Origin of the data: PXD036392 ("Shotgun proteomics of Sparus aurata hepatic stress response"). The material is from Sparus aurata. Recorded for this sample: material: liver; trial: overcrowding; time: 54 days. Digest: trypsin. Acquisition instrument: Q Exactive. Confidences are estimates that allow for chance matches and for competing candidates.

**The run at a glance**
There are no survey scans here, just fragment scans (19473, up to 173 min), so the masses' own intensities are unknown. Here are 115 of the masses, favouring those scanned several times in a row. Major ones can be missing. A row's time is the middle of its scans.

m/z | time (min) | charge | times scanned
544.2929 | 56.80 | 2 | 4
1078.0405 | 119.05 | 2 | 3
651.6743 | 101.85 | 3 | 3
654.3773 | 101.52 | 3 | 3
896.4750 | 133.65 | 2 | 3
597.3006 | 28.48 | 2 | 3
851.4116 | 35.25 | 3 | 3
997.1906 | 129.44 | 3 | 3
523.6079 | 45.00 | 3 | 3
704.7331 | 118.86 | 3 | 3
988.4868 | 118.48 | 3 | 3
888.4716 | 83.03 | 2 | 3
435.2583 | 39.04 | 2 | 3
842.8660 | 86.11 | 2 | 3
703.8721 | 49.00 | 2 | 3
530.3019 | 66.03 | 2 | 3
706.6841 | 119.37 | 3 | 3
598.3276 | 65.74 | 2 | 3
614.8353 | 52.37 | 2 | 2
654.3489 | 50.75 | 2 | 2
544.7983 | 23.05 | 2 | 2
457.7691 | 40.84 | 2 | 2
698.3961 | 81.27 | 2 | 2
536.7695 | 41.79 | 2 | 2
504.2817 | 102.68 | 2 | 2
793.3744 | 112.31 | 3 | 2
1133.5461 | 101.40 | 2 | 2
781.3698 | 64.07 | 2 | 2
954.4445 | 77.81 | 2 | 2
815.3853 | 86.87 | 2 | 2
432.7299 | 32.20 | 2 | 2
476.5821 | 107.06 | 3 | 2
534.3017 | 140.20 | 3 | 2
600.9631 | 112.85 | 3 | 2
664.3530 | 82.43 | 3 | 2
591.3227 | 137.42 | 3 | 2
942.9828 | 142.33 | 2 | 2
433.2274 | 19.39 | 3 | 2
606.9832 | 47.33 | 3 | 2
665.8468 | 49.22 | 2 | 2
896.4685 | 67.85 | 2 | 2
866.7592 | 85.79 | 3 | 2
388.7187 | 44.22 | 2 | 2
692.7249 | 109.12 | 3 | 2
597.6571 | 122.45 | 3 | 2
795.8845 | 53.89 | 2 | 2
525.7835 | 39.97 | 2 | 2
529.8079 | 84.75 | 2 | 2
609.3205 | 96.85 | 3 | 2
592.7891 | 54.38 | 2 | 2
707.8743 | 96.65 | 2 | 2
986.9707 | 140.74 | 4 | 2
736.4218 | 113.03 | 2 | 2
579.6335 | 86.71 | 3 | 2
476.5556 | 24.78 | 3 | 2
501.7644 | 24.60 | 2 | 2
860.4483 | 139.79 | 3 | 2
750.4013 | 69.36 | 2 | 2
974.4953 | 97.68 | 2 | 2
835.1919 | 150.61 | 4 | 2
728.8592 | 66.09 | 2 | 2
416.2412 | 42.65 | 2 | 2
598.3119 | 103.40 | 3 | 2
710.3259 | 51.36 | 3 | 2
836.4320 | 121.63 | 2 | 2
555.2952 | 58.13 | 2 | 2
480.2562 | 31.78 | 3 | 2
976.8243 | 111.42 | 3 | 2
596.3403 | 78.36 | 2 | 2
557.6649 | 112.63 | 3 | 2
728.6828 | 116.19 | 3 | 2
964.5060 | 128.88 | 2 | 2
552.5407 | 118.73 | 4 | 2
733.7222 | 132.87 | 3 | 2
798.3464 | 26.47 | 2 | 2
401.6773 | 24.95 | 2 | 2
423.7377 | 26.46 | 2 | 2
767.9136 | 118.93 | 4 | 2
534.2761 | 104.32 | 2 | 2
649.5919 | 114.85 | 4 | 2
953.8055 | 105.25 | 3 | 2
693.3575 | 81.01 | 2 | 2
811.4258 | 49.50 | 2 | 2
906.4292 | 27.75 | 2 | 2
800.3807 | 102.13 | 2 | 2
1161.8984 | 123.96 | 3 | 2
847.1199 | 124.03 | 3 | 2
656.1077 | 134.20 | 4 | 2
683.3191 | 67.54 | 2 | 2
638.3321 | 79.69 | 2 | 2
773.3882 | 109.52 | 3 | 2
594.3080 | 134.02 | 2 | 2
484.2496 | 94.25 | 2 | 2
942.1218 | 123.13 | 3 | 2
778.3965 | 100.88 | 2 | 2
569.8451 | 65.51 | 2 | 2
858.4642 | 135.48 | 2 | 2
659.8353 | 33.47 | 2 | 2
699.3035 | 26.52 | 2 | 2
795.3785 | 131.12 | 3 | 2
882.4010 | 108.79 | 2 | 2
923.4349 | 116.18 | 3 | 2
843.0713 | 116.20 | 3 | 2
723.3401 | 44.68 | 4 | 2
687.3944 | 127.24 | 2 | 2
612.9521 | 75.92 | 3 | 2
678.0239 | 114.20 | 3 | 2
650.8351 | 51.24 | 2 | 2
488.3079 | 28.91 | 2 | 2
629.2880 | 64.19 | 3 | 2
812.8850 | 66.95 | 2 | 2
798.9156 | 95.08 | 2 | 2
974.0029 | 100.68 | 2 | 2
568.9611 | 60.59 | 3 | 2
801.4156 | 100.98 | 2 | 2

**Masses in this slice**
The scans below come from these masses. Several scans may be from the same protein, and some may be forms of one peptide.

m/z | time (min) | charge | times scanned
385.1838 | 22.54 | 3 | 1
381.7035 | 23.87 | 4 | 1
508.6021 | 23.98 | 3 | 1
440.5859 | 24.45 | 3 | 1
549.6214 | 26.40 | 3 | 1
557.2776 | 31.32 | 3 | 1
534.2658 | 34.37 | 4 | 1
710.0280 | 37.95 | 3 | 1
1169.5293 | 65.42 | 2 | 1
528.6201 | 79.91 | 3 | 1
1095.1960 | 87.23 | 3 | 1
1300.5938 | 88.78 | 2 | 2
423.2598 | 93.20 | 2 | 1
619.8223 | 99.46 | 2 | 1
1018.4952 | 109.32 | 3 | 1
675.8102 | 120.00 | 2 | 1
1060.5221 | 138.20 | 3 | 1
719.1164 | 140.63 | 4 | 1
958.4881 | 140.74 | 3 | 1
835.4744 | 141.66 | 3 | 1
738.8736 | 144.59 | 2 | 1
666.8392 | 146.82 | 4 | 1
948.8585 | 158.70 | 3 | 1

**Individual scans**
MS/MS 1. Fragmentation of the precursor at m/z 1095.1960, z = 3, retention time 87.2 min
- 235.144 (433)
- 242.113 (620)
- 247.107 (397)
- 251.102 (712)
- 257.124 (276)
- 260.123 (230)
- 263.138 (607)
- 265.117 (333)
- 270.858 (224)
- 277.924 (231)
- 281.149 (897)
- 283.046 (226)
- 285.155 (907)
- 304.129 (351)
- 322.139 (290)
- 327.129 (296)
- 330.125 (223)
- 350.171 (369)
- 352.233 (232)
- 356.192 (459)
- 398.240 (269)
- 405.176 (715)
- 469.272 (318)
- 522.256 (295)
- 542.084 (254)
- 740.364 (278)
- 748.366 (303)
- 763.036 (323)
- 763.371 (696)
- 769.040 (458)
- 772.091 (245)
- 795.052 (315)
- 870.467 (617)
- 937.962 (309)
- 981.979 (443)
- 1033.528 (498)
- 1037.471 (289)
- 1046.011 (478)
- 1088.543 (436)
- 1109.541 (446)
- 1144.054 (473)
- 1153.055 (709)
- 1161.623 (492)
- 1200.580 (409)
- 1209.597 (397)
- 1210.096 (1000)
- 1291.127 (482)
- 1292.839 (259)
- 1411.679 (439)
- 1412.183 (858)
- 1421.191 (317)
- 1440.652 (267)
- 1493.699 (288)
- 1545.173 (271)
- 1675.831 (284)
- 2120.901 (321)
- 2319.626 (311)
Best match: INGLASKGEYKPSGSADQASQQSLYTASYVY 90%
Fragment annotation: int(PSG) at 242.113, int(TAS) at 260.123, y2-H2O at 263.138, y2 at 281.149, b3 at 285.155, int(ASY-H2O) at 304.129, int(ASY) at 322.139, int(SYV) at 350.171, int(NGLA) at 356.192, b4 at 398.240, b5 at 469.272, b9 at 870.467, b19++ at 937.962, b10 at 1033.528, b22++ at 1109.541, b23-H2O++ at 1144.054, b23++ at 1153.055, b11 at 1161.623, b24-H2O++ at 1200.580, b24++ at 1209.597, b24++ M+1 at 1210.096, b25++ at 1291.127, b28-H2O++ at 1411.679, b28-NH3++ at 1412.183, b29-NH3++ at 1493.699, b17 at 1675.831

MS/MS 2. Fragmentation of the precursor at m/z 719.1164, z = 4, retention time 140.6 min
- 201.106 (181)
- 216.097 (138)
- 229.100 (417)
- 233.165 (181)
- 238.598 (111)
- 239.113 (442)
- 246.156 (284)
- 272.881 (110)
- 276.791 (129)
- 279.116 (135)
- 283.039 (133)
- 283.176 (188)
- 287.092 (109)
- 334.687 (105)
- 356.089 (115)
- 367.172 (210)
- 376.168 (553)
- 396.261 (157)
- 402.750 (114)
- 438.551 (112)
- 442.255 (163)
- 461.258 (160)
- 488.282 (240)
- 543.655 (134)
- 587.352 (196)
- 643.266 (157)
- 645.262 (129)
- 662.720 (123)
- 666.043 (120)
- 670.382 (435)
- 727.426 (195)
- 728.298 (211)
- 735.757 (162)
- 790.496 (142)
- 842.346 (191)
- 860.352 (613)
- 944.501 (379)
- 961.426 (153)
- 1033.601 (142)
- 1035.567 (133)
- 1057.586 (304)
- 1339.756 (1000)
Best match: THQYDTNVSPMFIPGKIEEVVLEAR 90%
Fragment annotation: int(PM-CO) at 201.106, int(TN) at 216.097, int(PM) at 229.100, b2 at 239.113, y2 at 246.156, int(MF) at 279.116, int(PGK) at 283.176, b3 at 367.172, int(PMF) at 376.168, int(IPGK) at 396.261, y4 at 488.282, y5 at 587.352, b5 at 645.262, y12++ at 670.382, b6-H2O at 728.298, b7-H2O at 842.346, b7 at 860.352, y8 at 944.501, y9 at 1057.586, y12 at 1339.756

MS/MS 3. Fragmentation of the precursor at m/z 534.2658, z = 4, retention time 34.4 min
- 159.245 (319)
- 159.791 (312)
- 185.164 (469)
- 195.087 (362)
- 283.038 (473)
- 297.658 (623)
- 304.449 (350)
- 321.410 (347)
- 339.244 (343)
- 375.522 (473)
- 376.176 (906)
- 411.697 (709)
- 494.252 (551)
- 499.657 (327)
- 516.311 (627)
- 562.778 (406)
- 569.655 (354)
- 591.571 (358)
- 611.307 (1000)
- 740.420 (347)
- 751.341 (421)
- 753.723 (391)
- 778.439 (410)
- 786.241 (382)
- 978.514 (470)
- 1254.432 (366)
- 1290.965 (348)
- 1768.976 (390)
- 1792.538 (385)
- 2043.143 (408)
Best match: IVYGHLDDPHNQEIDRGR 60%
Fragment annotation: a2 at 185.164, y9+++ at 375.522, y8++ at 494.252, y9++ at 562.778, y10++ at 611.307, b13-NH3++ at 751.341

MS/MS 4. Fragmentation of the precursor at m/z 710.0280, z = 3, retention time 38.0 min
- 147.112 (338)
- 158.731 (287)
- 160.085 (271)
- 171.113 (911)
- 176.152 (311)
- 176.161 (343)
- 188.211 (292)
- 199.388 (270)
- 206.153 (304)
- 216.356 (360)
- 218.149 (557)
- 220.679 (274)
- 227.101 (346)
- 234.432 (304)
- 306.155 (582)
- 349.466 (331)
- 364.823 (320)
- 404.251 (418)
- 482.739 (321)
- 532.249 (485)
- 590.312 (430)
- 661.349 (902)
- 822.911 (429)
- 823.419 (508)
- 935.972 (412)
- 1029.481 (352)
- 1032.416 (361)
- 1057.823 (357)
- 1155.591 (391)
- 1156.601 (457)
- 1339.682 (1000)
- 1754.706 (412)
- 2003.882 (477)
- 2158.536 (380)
Best match: LGSPEPAHPSPGSGPVAGESVAK 90%
Fragment annotation: y1 at 147.112, b2 at 171.113, y2 at 218.149, int(PAH) at 306.155, y4 at 404.251, int(PEPAH) at 532.249, y6 at 590.312, y7 at 661.349, y18++ at 822.911, y18++ M+1 at 823.419, y20++ at 935.972, y13 at 1155.591, y13 M+1 at 1156.601, y15 at 1339.682

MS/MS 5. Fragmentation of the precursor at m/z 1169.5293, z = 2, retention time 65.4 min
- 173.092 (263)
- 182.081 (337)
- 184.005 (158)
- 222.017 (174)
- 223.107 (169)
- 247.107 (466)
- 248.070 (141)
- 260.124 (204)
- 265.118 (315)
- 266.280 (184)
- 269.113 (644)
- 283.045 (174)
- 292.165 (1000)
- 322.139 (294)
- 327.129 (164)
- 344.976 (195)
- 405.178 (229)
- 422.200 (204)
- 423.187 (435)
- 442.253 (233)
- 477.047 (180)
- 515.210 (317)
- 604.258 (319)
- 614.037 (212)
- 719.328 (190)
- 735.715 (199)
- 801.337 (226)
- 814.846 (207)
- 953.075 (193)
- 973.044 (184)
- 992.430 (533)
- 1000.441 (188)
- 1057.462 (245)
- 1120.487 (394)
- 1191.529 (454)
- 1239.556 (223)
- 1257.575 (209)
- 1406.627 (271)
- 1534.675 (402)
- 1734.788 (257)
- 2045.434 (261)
Best match: GEYKPSGSADQASQQSLYTASY 90%
Fragment annotation: y1 at 182.081, int(TAS) at 260.124, y2 at 269.113, a3 at 322.139, y4-H2O at 423.187, int(PSGSAD) at 515.210, y5 at 604.258, b7 at 719.328, b10 at 992.430, b11 at 1120.487, b12 at 1191.529, b14 at 1406.627, b15 at 1534.675, b17 at 1734.788

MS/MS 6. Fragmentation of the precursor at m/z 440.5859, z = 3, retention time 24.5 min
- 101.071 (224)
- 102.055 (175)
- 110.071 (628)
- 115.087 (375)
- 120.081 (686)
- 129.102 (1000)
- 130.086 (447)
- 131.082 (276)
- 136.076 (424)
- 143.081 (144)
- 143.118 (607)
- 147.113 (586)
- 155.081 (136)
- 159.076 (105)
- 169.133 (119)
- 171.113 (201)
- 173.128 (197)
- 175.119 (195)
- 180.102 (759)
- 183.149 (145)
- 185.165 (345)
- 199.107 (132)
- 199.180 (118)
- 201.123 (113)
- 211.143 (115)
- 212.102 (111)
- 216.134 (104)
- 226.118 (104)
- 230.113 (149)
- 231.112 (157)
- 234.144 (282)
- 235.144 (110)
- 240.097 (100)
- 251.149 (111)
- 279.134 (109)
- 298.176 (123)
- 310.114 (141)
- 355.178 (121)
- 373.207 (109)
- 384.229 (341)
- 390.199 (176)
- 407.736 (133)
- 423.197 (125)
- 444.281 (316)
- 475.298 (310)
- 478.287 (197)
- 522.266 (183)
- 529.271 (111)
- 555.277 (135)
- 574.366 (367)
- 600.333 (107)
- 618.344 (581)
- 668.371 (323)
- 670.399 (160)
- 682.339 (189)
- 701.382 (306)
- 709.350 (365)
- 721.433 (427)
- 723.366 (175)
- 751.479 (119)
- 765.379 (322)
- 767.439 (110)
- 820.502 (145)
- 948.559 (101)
Best match: AATQQVFVTRAK 99%
Fragment annotation: immonium Q at 101.071, a2 at 115.087, immonium F at 120.081, y1-H2O at 129.102, y1-NH3 at 130.086, b2 at 143.081, y1 at 147.113, y2-NH3 at 201.123, a3 at 216.134, b3-H2O at 226.118, y4 at 475.298, y5 at 574.366, y6 at 721.433, y7 at 820.502, y8 at 948.559

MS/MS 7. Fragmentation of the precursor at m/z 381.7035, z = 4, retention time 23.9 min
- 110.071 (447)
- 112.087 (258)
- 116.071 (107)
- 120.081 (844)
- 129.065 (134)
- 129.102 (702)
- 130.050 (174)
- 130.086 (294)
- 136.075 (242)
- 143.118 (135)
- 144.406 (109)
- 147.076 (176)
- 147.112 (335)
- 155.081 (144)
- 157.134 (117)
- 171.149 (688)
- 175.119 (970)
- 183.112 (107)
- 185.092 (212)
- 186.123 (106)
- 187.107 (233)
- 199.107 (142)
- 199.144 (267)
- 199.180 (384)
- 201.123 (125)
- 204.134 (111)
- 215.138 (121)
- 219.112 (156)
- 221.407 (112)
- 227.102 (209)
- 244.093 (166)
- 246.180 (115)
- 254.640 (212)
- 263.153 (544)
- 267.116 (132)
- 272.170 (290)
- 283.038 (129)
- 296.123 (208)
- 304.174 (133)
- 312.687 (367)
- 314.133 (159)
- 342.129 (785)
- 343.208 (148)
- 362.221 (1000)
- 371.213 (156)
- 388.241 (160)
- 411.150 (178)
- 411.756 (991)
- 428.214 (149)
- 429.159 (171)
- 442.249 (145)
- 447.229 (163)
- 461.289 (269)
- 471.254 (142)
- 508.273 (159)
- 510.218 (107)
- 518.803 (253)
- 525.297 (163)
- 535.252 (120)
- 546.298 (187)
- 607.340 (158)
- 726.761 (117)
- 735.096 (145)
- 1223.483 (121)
Best match: SSSPEDVVVVHGRR 99%
Fragment annotation: immonium H at 110.071, immonium R-NH3 at 112.087, y3+++ at 130.086, a2 at 147.076, y1 at 175.119, b3-H2O at 244.093, y4-NH3++ at 254.640, y4++ at 263.153, int(SPE-H2O) at 296.123, y5-NH3++ at 304.174, y5++ at 312.687, int(SPE) at 314.133, int(PED) at 342.129, y6++ at 362.221, y3-NH3 at 371.213, y3 at 388.241, y7++ at 411.756, int(SPED) at 429.159, y8++ at 461.289, y4-NH3 at 508.273, y9++ at 518.803, y4 at 525.297, y5-NH3 at 607.340

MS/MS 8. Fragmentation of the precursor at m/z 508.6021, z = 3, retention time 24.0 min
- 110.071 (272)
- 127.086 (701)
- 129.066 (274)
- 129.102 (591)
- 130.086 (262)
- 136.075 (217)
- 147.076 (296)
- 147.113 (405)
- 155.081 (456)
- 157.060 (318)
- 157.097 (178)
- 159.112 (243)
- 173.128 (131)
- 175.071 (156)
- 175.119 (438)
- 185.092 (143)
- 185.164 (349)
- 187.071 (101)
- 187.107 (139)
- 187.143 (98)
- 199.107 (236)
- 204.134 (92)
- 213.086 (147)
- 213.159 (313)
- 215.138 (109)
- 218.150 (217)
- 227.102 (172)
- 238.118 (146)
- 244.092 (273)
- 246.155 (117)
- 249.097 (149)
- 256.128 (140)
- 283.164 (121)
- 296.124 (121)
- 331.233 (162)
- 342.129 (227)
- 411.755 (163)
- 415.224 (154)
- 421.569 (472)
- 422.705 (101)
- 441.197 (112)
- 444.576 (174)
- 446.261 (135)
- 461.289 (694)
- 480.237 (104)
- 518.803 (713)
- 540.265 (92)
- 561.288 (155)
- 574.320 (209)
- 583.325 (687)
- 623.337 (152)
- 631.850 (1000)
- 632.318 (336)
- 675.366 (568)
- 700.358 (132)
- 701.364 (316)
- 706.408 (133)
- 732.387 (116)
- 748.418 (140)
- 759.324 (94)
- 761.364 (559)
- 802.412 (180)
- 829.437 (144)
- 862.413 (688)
The same neutral mass as scan 7, in a different charge state and at about the same time. Recurring here: that scan's y1, y7++, y8++ and y9++.
Best match: SSSPEDVVVVHGRR 99%
Fragment annotation: immonium H at 110.071, a2 at 147.076, b2-H2O at 157.060, b2 at 175.071, y1 at 175.119, b3-H2O at 244.092, int(PED) at 342.129, y7++ at 411.755, y11+++ at 421.569, int(PEDV) at 441.197, y8++ at 461.289, y9++ at 518.803, int(PEDVV) at 540.265, y10-H2O++ at 574.320, y10++ at 583.325, y11-NH3++ at 623.337, y11++ at 631.850, y12++ at 675.366, y6-NH3 at 706.408

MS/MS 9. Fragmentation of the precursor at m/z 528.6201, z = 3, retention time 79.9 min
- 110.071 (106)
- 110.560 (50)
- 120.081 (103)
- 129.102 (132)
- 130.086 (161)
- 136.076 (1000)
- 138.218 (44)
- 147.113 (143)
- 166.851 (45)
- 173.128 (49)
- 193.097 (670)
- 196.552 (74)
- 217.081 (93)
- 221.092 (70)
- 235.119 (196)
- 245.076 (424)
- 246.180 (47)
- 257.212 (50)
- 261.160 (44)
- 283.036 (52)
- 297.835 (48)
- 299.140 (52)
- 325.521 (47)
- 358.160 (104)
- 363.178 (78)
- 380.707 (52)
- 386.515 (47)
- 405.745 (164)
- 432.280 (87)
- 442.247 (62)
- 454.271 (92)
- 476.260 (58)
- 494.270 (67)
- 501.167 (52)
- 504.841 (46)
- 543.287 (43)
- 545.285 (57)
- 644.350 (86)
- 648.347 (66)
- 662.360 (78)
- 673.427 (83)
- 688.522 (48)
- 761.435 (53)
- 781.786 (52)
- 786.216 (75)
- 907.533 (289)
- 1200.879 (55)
Best match: GYDELVPHQISVVK 99%
Fragment annotation: immonium H at 110.071, y1-H2O at 129.102, y1-NH3 at 130.086, immonium Y at 136.076, y1 at 147.113, y3++ at 173.128, a2 at 193.097, int(DE-CO) at 217.081, b2 at 221.092, int(PH) at 235.119, int(DE) at 245.076, y2 at 246.180, int(DEL) at 358.160, int(PHQ) at 363.178, y7++ at 405.745, y4 at 432.280, y8++ at 454.271, int(PHQI) at 476.260, int(PHQISV) at 662.360, y6 at 673.427, y8 at 907.533

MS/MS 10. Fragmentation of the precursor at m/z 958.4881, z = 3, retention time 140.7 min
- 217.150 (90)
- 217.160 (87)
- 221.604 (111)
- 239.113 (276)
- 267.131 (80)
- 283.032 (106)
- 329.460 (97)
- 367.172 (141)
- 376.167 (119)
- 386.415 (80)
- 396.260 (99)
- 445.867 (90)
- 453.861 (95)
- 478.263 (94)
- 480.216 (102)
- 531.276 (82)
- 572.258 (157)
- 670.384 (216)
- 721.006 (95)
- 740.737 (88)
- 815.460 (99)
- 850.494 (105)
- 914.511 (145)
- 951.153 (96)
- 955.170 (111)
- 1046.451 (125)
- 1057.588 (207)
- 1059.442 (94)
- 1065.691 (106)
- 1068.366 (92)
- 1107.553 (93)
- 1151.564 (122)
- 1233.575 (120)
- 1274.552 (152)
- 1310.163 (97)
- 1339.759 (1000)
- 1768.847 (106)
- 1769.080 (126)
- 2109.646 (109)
Same neutral mass as scan 2, at another charge and at about the same time. Shared peaks include that scan's b2, b3, y9, y12 and y12++.
Best match: THQYDTNVSPMFIPGKIEEVVLEAR 90%
Fragment annotation: b2 at 239.113, b3 at 367.172, int(PMF) at 376.167, int(IPGK) at 396.260, b8++ at 480.216, b10++ at 572.258, y12++ at 670.384, y7 at 815.460, y16++ at 914.511, b9 at 1046.451, y9 at 1057.588, b11 at 1274.552, y12 at 1339.759

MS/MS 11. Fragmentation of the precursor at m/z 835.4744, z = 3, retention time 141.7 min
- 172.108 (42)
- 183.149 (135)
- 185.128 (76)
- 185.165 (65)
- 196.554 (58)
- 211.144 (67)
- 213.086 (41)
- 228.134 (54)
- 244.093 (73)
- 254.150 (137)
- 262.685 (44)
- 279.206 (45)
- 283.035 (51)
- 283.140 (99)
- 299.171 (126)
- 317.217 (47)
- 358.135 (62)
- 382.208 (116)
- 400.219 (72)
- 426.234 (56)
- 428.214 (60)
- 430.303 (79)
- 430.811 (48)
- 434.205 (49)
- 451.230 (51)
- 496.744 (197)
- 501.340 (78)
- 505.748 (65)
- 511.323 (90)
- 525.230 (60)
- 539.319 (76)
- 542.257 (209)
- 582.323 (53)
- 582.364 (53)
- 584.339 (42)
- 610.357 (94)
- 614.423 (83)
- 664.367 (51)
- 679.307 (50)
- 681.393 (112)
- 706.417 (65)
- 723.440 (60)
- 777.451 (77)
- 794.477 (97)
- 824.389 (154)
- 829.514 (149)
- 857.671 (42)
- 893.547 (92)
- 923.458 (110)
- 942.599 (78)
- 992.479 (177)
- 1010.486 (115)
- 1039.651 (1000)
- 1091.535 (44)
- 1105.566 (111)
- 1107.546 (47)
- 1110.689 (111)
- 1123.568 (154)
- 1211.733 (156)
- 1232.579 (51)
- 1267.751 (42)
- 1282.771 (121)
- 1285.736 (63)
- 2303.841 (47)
Best match: IANENPGQVSLVATAPLTNLALAVK 99%
Fragment annotation: int(PL-CO) at 183.149, b2 at 185.128, int(PL) at 211.144, int(QV) at 228.134, int(NE) at 244.093, int(PGQ) at 283.140, b3 at 299.171, y3 at 317.217, int(NEN) at 358.135, int(PGQV) at 382.208, a4 at 400.219, int(PLTN) at 426.234, b4 at 428.214, y4 at 430.303, y5 at 501.340, y10-H2O++ at 511.323, b5-NH3 at 525.230, int(PLTNL) at 539.319, b5 at 542.257, int(PGQVSL) at 582.323, int(PLTNLA) at 610.357, y6 at 614.423, b7-NH3 at 679.307, b8 at 824.389, y8 at 829.514, b9 at 923.458, y9 at 942.599, b10-H2O at 992.479, b10 at 1010.486, y10 at 1039.651, b11-H2O at 1105.566, y11 at 1110.689, b11 at 1123.568, y12 at 1211.733, y13 at 1282.771

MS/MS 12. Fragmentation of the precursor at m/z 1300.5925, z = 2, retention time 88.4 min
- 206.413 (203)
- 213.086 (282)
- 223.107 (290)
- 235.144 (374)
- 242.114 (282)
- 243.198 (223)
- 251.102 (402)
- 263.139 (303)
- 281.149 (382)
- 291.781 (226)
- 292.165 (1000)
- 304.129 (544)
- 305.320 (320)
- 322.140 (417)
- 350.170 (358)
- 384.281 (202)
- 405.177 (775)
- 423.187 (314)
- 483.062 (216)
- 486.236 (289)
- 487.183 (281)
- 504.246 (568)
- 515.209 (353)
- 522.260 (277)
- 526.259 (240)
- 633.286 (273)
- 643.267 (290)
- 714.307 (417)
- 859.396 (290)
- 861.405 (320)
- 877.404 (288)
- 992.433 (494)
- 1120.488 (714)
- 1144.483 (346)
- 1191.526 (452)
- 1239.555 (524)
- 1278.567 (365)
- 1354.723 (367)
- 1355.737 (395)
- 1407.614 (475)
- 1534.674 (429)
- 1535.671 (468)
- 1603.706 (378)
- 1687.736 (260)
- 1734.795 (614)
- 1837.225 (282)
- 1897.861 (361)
Against scan 5, this peptide measures about 262.13 Da heavier. Recurring here: that scan's b10, b11, b12, b15 and b17.
Best match: GEYKPSGSADQASQQSLYTASYVY 90%
Fragment annotation: int(PSG) at 242.114, y2-H2O at 263.139, y2 at 281.149, a3 at 322.140, int(SYV) at 350.170, int(YTAS) at 423.187, int(PSGSAD) at 515.209, b9-H2O at 859.396, b9 at 877.404, b10 at 992.433, b11 at 1120.488, b12 at 1191.526, b13 at 1278.567, b15 at 1534.674, b15 M+1 at 1535.671, b16-H2O at 1603.706, b17 at 1734.795, b18 at 1897.861

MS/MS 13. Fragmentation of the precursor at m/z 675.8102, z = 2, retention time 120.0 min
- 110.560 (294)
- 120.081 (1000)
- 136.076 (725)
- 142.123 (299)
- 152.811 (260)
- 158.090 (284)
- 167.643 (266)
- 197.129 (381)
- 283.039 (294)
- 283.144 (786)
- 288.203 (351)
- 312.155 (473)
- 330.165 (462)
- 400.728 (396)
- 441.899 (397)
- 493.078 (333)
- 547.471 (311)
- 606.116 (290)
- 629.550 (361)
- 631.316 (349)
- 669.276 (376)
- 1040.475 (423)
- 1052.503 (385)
Best match: YFFFDDGNGLR 90%
Fragment annotation: immonium F at 120.081, immonium Y at 136.076, y1-NH3 at 158.090, a2 at 283.144, y2 at 288.203, y6 at 631.316, y9 at 1040.475

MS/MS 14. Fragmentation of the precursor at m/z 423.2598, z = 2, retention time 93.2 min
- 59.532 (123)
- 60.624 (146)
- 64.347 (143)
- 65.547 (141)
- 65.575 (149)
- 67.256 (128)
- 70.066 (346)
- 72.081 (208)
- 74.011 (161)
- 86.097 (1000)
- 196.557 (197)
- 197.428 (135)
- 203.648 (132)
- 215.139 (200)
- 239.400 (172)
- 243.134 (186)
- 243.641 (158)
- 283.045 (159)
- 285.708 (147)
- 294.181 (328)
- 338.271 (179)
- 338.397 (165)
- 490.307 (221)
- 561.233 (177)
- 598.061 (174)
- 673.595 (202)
Best match: LEIPVFK 30%
Fragment annotation: immonium P at 70.066, immonium V at 72.081, immonium L/I at 86.097, a2 at 215.139, b2 at 243.134, y2 at 294.181, y4 at 490.307

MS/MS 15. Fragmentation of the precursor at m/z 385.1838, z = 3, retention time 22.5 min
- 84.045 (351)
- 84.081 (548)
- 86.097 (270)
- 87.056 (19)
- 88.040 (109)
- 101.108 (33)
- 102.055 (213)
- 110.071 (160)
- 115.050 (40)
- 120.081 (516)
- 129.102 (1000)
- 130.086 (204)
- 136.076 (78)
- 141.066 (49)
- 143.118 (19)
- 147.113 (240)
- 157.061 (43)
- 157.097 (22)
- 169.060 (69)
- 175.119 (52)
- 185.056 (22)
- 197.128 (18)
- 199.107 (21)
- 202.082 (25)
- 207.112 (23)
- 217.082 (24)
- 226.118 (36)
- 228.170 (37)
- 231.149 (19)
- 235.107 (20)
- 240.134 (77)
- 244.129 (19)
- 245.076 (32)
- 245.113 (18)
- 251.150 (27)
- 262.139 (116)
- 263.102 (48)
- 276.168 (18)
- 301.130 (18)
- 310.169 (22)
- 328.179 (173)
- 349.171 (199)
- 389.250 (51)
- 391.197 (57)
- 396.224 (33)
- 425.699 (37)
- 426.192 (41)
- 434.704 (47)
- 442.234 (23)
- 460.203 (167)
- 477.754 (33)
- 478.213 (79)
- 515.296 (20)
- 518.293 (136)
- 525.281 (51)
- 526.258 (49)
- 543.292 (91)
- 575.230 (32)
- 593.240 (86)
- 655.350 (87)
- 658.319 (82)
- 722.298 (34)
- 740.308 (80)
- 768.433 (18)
Best match: EGVKFDESDK 99%
Fragment annotation: immonium E-H2O at 84.045, immonium K-NH3 at 84.081, immonium D at 88.040, immonium K at 101.108, a1 at 102.055, immonium F at 120.081, y1-H2O at 129.102, y1-NH3 at 130.086, y1 at 147.113, b2-H2O at 169.060, b4-NH3++ at 199.107, y2-H2O at 244.129, y2-NH3 at 245.113, y2 at 262.139, y3 at 349.171, int(KFD) at 391.197, b4-H2O at 396.224, y7-H2O++ at 425.699, y7-NH3++ at 426.192, y7++ at 434.704, y4-H2O at 460.203, y4 at 478.213, b5-H2O at 543.292, y5-H2O at 575.230, y5 at 593.240, b6-H2O at 658.319, y6-H2O at 722.298, y6 at 740.308

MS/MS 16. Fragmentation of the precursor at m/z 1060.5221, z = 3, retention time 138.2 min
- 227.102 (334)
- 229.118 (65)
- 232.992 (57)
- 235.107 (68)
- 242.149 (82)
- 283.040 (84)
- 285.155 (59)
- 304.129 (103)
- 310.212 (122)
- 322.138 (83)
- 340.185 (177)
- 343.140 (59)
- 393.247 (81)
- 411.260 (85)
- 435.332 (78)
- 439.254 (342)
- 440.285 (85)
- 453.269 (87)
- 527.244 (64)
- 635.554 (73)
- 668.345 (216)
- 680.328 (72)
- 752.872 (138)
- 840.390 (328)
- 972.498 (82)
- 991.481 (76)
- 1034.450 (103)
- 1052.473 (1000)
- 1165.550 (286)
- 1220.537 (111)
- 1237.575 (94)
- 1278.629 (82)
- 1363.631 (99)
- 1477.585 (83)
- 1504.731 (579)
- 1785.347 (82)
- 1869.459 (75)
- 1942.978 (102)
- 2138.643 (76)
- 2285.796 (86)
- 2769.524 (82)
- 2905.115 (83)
Best match: YASIC(cam)QMNGLVPIVEPEILPDGDHDLQR 90%
Fragment annotation: int(EP) at 227.102, int(VE) at 229.118, b2 at 235.107, int(LQ) at 242.149, int(NGL) at 285.155, b3-H2O at 304.129, int(LVP) at 310.212, b3 at 322.138, int(PEI) at 340.185, int(PIVE) at 439.254, int(PEIL) at 453.269, y5 at 668.345, y13++ at 752.872, y7 at 840.390, y9-H2O at 1034.450, y9 at 1052.473, y10 at 1165.550, b11-NH3 at 1220.537, b11 at 1237.575, y11 at 1278.629, y13 at 1504.731, y17 at 1942.978

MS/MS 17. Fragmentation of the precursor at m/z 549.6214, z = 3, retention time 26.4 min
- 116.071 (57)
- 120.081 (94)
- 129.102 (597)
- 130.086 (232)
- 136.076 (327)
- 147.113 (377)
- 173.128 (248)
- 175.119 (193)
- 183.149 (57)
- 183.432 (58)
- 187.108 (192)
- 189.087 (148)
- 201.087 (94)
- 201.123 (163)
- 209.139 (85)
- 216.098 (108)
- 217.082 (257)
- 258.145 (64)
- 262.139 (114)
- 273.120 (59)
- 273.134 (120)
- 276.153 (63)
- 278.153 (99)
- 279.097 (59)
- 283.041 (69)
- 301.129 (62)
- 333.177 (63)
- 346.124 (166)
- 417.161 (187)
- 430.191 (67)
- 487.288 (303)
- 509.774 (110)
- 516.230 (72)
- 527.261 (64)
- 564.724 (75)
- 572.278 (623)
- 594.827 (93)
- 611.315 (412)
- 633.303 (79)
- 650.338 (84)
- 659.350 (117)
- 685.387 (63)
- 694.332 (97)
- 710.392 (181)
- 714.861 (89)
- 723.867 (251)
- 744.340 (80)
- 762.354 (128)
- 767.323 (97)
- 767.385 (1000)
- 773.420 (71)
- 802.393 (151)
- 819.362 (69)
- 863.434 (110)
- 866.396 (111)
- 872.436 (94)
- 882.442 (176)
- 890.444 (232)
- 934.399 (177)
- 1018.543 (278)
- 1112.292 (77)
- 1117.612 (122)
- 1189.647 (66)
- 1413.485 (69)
Best match: ISEEAVKKEEELDK 99%
Fragment annotation: y1-H2O at 129.102, y1-NH3 at 130.086, y1 at 147.113, a2 at 173.128, int(SE-CO) at 189.087, int(EA) at 201.087, b2 at 201.123, int(SE) at 217.082, int(KE) at 258.145, y2 at 262.139, int(SEE) at 346.124, int(SEEA) at 417.161, y8++ at 509.774, int(KEEE) at 516.230, y10++ at 594.827, y5 at 633.303, y11-H2O++ at 650.338, y11++ at 659.350, y12-H2O++ at 714.861, y12++ at 723.867, y6-H2O at 744.340, y6 at 762.354, y13++ at 767.385, y7-H2O at 872.436, y7 at 890.444, y8 at 1018.543, y9 at 1117.612

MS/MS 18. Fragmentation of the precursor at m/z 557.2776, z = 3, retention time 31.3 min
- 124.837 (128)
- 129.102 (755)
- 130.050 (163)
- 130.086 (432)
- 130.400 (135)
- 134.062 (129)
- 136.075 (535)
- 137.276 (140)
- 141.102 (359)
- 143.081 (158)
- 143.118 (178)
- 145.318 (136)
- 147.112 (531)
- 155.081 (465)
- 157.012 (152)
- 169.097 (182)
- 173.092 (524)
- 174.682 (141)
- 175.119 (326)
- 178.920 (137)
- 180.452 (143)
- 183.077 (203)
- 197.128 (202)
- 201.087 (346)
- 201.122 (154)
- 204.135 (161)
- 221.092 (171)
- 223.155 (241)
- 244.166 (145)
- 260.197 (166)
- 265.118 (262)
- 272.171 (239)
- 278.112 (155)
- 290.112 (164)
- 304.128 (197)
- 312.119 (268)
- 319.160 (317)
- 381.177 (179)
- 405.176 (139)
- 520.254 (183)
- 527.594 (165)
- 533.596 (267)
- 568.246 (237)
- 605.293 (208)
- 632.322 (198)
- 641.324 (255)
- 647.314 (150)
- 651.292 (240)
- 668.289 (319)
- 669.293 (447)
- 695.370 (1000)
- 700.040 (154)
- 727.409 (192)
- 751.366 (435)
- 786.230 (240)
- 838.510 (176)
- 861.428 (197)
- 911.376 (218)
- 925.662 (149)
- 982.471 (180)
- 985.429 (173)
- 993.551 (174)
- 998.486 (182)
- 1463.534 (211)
Best match: APGYSPVHTQDQELK 99%
Fragment annotation: y1-H2O at 129.102, y1-NH3 at 130.086, immonium Y at 136.075, a2 at 141.102, y1 at 147.112, b2 at 169.097, y2 at 260.197, int(PGYS) at 405.176, y14+++ at 533.596, y5 at 632.322, y11++ at 641.324, y13++ at 751.366, y7 at 861.428, y8 at 998.486

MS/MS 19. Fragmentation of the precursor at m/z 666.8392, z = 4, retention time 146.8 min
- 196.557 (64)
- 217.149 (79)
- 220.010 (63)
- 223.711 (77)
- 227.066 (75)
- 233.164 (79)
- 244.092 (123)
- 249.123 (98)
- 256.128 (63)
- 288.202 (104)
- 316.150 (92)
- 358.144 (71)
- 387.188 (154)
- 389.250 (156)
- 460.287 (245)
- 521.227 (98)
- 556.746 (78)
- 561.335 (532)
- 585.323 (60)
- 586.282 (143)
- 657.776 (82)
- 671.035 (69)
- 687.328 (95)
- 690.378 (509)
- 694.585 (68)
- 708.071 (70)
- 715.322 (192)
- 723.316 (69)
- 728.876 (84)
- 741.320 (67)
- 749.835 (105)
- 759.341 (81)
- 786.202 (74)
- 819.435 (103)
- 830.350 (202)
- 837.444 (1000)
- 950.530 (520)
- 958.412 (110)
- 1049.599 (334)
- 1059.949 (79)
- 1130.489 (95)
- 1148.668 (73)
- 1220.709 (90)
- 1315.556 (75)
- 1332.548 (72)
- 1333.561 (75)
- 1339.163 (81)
Best match: KVGDDAEDQTASDLAVVLFETATLR 99%
Fragment annotation: int(DQ) at 244.092, b5-H2O++ at 249.123, y2 at 288.202, int(SDL) at 316.150, int(ASDL) at 387.188, y3 at 389.250, y4 at 460.287, b10-H2O++ at 521.227, b11-H2O++ at 556.746, y5 at 561.335, b6 at 586.282, b13-H2O++ at 657.776, a7 at 687.328, y6 at 690.378, b7 at 715.322, b14++ at 723.316, b15-H2O++ at 749.835, y7-H2O at 819.435, b8 at 830.350, y7 at 837.444, y8 at 950.530, b9 at 958.412, y9 at 1049.599, b11 at 1130.489, y10 at 1148.668, b13 at 1332.548, b13 M+1 at 1333.561

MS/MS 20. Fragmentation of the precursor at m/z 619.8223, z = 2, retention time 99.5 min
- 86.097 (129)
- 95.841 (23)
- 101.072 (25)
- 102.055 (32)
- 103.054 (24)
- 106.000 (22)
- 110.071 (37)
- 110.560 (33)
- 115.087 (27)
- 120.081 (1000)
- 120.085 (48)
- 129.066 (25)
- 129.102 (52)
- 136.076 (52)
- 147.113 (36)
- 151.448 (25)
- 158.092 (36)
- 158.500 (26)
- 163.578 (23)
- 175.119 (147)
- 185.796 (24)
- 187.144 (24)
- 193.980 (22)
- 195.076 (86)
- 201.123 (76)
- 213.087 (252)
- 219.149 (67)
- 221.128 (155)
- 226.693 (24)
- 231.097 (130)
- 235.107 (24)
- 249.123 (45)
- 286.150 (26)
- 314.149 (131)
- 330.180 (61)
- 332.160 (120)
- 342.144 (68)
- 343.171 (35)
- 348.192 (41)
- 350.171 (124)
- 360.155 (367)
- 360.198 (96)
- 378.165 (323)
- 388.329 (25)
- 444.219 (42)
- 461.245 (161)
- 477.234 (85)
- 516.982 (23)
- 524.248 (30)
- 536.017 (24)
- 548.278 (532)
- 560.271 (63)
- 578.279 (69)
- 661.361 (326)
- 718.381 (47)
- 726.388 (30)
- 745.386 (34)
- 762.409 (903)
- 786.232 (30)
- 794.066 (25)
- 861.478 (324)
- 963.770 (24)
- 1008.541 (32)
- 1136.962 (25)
Best match: (ac)-STFVTLSTGQR 99%
Fragment annotation: immonium L/I at 86.097, immonium Q at 101.072, a1 at 102.055, immonium F at 120.081, y1-NH3 at 158.092, y1 at 175.119, int(VT) at 201.123, b2-H2O at 213.087, int(TF-CO) at 221.128, b2 at 231.097, int(TF) at 249.123, y2-NH3 at 286.150, int(TFV-H2O) at 330.180, y3-NH3 at 343.171, int(TFV) at 348.192, a3 at 350.171, b3-H2O at 360.155, y3 at 360.198, b3 at 378.165, y4-NH3 at 444.219, y4 at 461.245, b4 at 477.234, y5 at 548.278, b5-H2O at 560.271, b5 at 578.279, y6 at 661.361, y7-NH3 at 745.386, y7 at 762.409, y8 at 861.478, y9 at 1008.541

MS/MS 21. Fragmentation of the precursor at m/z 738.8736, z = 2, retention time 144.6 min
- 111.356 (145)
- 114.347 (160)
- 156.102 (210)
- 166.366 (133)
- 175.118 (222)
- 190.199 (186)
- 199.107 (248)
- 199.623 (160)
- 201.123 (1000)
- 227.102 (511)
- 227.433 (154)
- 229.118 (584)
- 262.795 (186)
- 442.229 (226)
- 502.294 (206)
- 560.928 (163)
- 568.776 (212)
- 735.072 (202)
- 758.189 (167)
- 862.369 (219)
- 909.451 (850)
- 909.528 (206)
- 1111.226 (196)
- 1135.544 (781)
Best match: DILPEFMEEVVR 90%
Fragment annotation: y1 at 175.118, int(PE-CO) at 199.107, a2 at 201.123, int(PE) at 227.102, b2 at 229.118, y4 at 502.294, y7 at 909.451, y9 at 1135.544

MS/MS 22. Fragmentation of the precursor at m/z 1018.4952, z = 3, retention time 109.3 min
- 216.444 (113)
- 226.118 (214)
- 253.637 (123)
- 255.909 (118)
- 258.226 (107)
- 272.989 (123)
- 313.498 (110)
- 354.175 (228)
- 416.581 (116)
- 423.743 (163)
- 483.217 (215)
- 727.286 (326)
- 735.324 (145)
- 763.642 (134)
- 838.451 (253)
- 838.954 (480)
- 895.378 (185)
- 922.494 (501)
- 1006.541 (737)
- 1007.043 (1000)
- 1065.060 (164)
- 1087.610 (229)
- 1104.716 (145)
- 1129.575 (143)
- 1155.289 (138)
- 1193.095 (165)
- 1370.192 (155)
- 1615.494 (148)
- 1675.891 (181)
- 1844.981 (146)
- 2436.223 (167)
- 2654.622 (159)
Best match: DAEPQQEEDPAPAPGSLSFALLEREQTK 60%
Fragment annotation: int(APG) at 226.118, int(PQQ) at 354.175, int(EPQQ) at 483.217, int(PQQEED) at 727.286, y15++ at 838.451, y15++ M+1 at 838.954, y17++ at 922.494, y19++ at 1006.541, y19++ M+1 at 1007.043, y9 at 1087.610, y22++ at 1193.095, y15 at 1675.891

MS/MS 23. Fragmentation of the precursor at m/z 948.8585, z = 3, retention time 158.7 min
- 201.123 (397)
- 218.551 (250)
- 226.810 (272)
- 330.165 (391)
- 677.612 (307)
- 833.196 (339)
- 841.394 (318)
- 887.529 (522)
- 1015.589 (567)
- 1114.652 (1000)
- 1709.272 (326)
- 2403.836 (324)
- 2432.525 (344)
Best match: SLEALSEEIVSTAISTVVQNTLSALLR 60%
Fragment annotation: b2 at 201.123, b3 at 330.165, b8-H2O at 841.394, y8 at 887.529, y9 at 1015.589, y10 at 1114.652

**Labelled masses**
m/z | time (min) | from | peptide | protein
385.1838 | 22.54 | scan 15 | EGVKFDESDK | HSP90B1
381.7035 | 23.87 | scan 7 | SSSPEDVVVVHGRR | ACAA1
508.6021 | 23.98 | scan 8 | SSSPEDVVVVHGRR | ACAA1
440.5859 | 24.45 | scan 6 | AATQQVFVTRAK | aldob
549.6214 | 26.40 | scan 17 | ISEEAVKKEEELDK | ppm1bb
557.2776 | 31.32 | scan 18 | APGYSPVHTQDQELK | slc47a1
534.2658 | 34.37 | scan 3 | IVYGHLDDPHNQEIDRGR (uncertain) | ACO2, if the peptide is right
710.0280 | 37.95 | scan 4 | LGSPEPAHPSPGSGPVAGESVAK | slc47a1
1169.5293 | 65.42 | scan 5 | GEYKPSGSADQASQQSLYTASY | aldob
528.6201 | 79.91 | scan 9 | GYDELVPHQISVVK | AGL
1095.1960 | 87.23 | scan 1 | INGLASKGEYKPSGSADQASQQSLYTASYVY | aldob
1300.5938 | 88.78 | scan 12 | GEYKPSGSADQASQQSLYTASYVY | aldob
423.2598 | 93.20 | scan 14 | LEIPVFK (only a guess) | si:dkey-4e7.3, if the peptide is right
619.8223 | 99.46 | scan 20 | (ac)-STFVTLSTGQR | akr1a1a
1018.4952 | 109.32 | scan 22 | DAEPQQEEDPAPAPGSLSFALLEREQTK (uncertain) | cnp, if the peptide is right
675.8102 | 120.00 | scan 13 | YFFFDDGNGLR | SPCS3
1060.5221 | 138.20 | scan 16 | YASIC(cam)QMNGLVPIVEPEILPDGDHDLQR | aldob
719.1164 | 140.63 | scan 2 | THQYDTNVSPMFIPGKIEEVVLEAR | AGL
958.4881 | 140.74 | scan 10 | THQYDTNVSPMFIPGKIEEVVLEAR | AGL
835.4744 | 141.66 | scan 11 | IANENPGQVSLVATAPLTNLALAVK | si:dkey-4e7.3
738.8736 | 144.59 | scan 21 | DILPEFMEEVVR | aldh9a1b
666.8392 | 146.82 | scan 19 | KVGDDAEDQTASDLAVVLFETATLR | HSP90B1
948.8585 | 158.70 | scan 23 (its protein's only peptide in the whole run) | SLEALSEEIVSTAISTVVQNTLSALLR (uncertain) | retreg2, if the peptide is right (rests on one peptide)

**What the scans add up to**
- Scans 1, 5, 6, 12 and 16: 5 peptides of Fructose-bisphosphate aldolase B (aldob, P53447). These scans cover residues 174-201 and 322-364 of its 364 residues.
- Scans 2, 9 and 10: 2 peptides of Glycogen debranching enzyme (AGL, A0A671UB96). These scans cover residues 660-673 and 757-781 of its 1536 residues.
- Scans 4 and 18: 2 peptides of Multidrug and toxin extrusion protein (slc47a1, A0A671WUM5). These scans cover residues 4-26 and 540-554 of its 653 residues.
- Scans 15 and 19: 2 peptides of Endoplasmin (HSP90B1, A0A671XH81). These scans cover residues 599-608 and 705-729 of its 840 residues.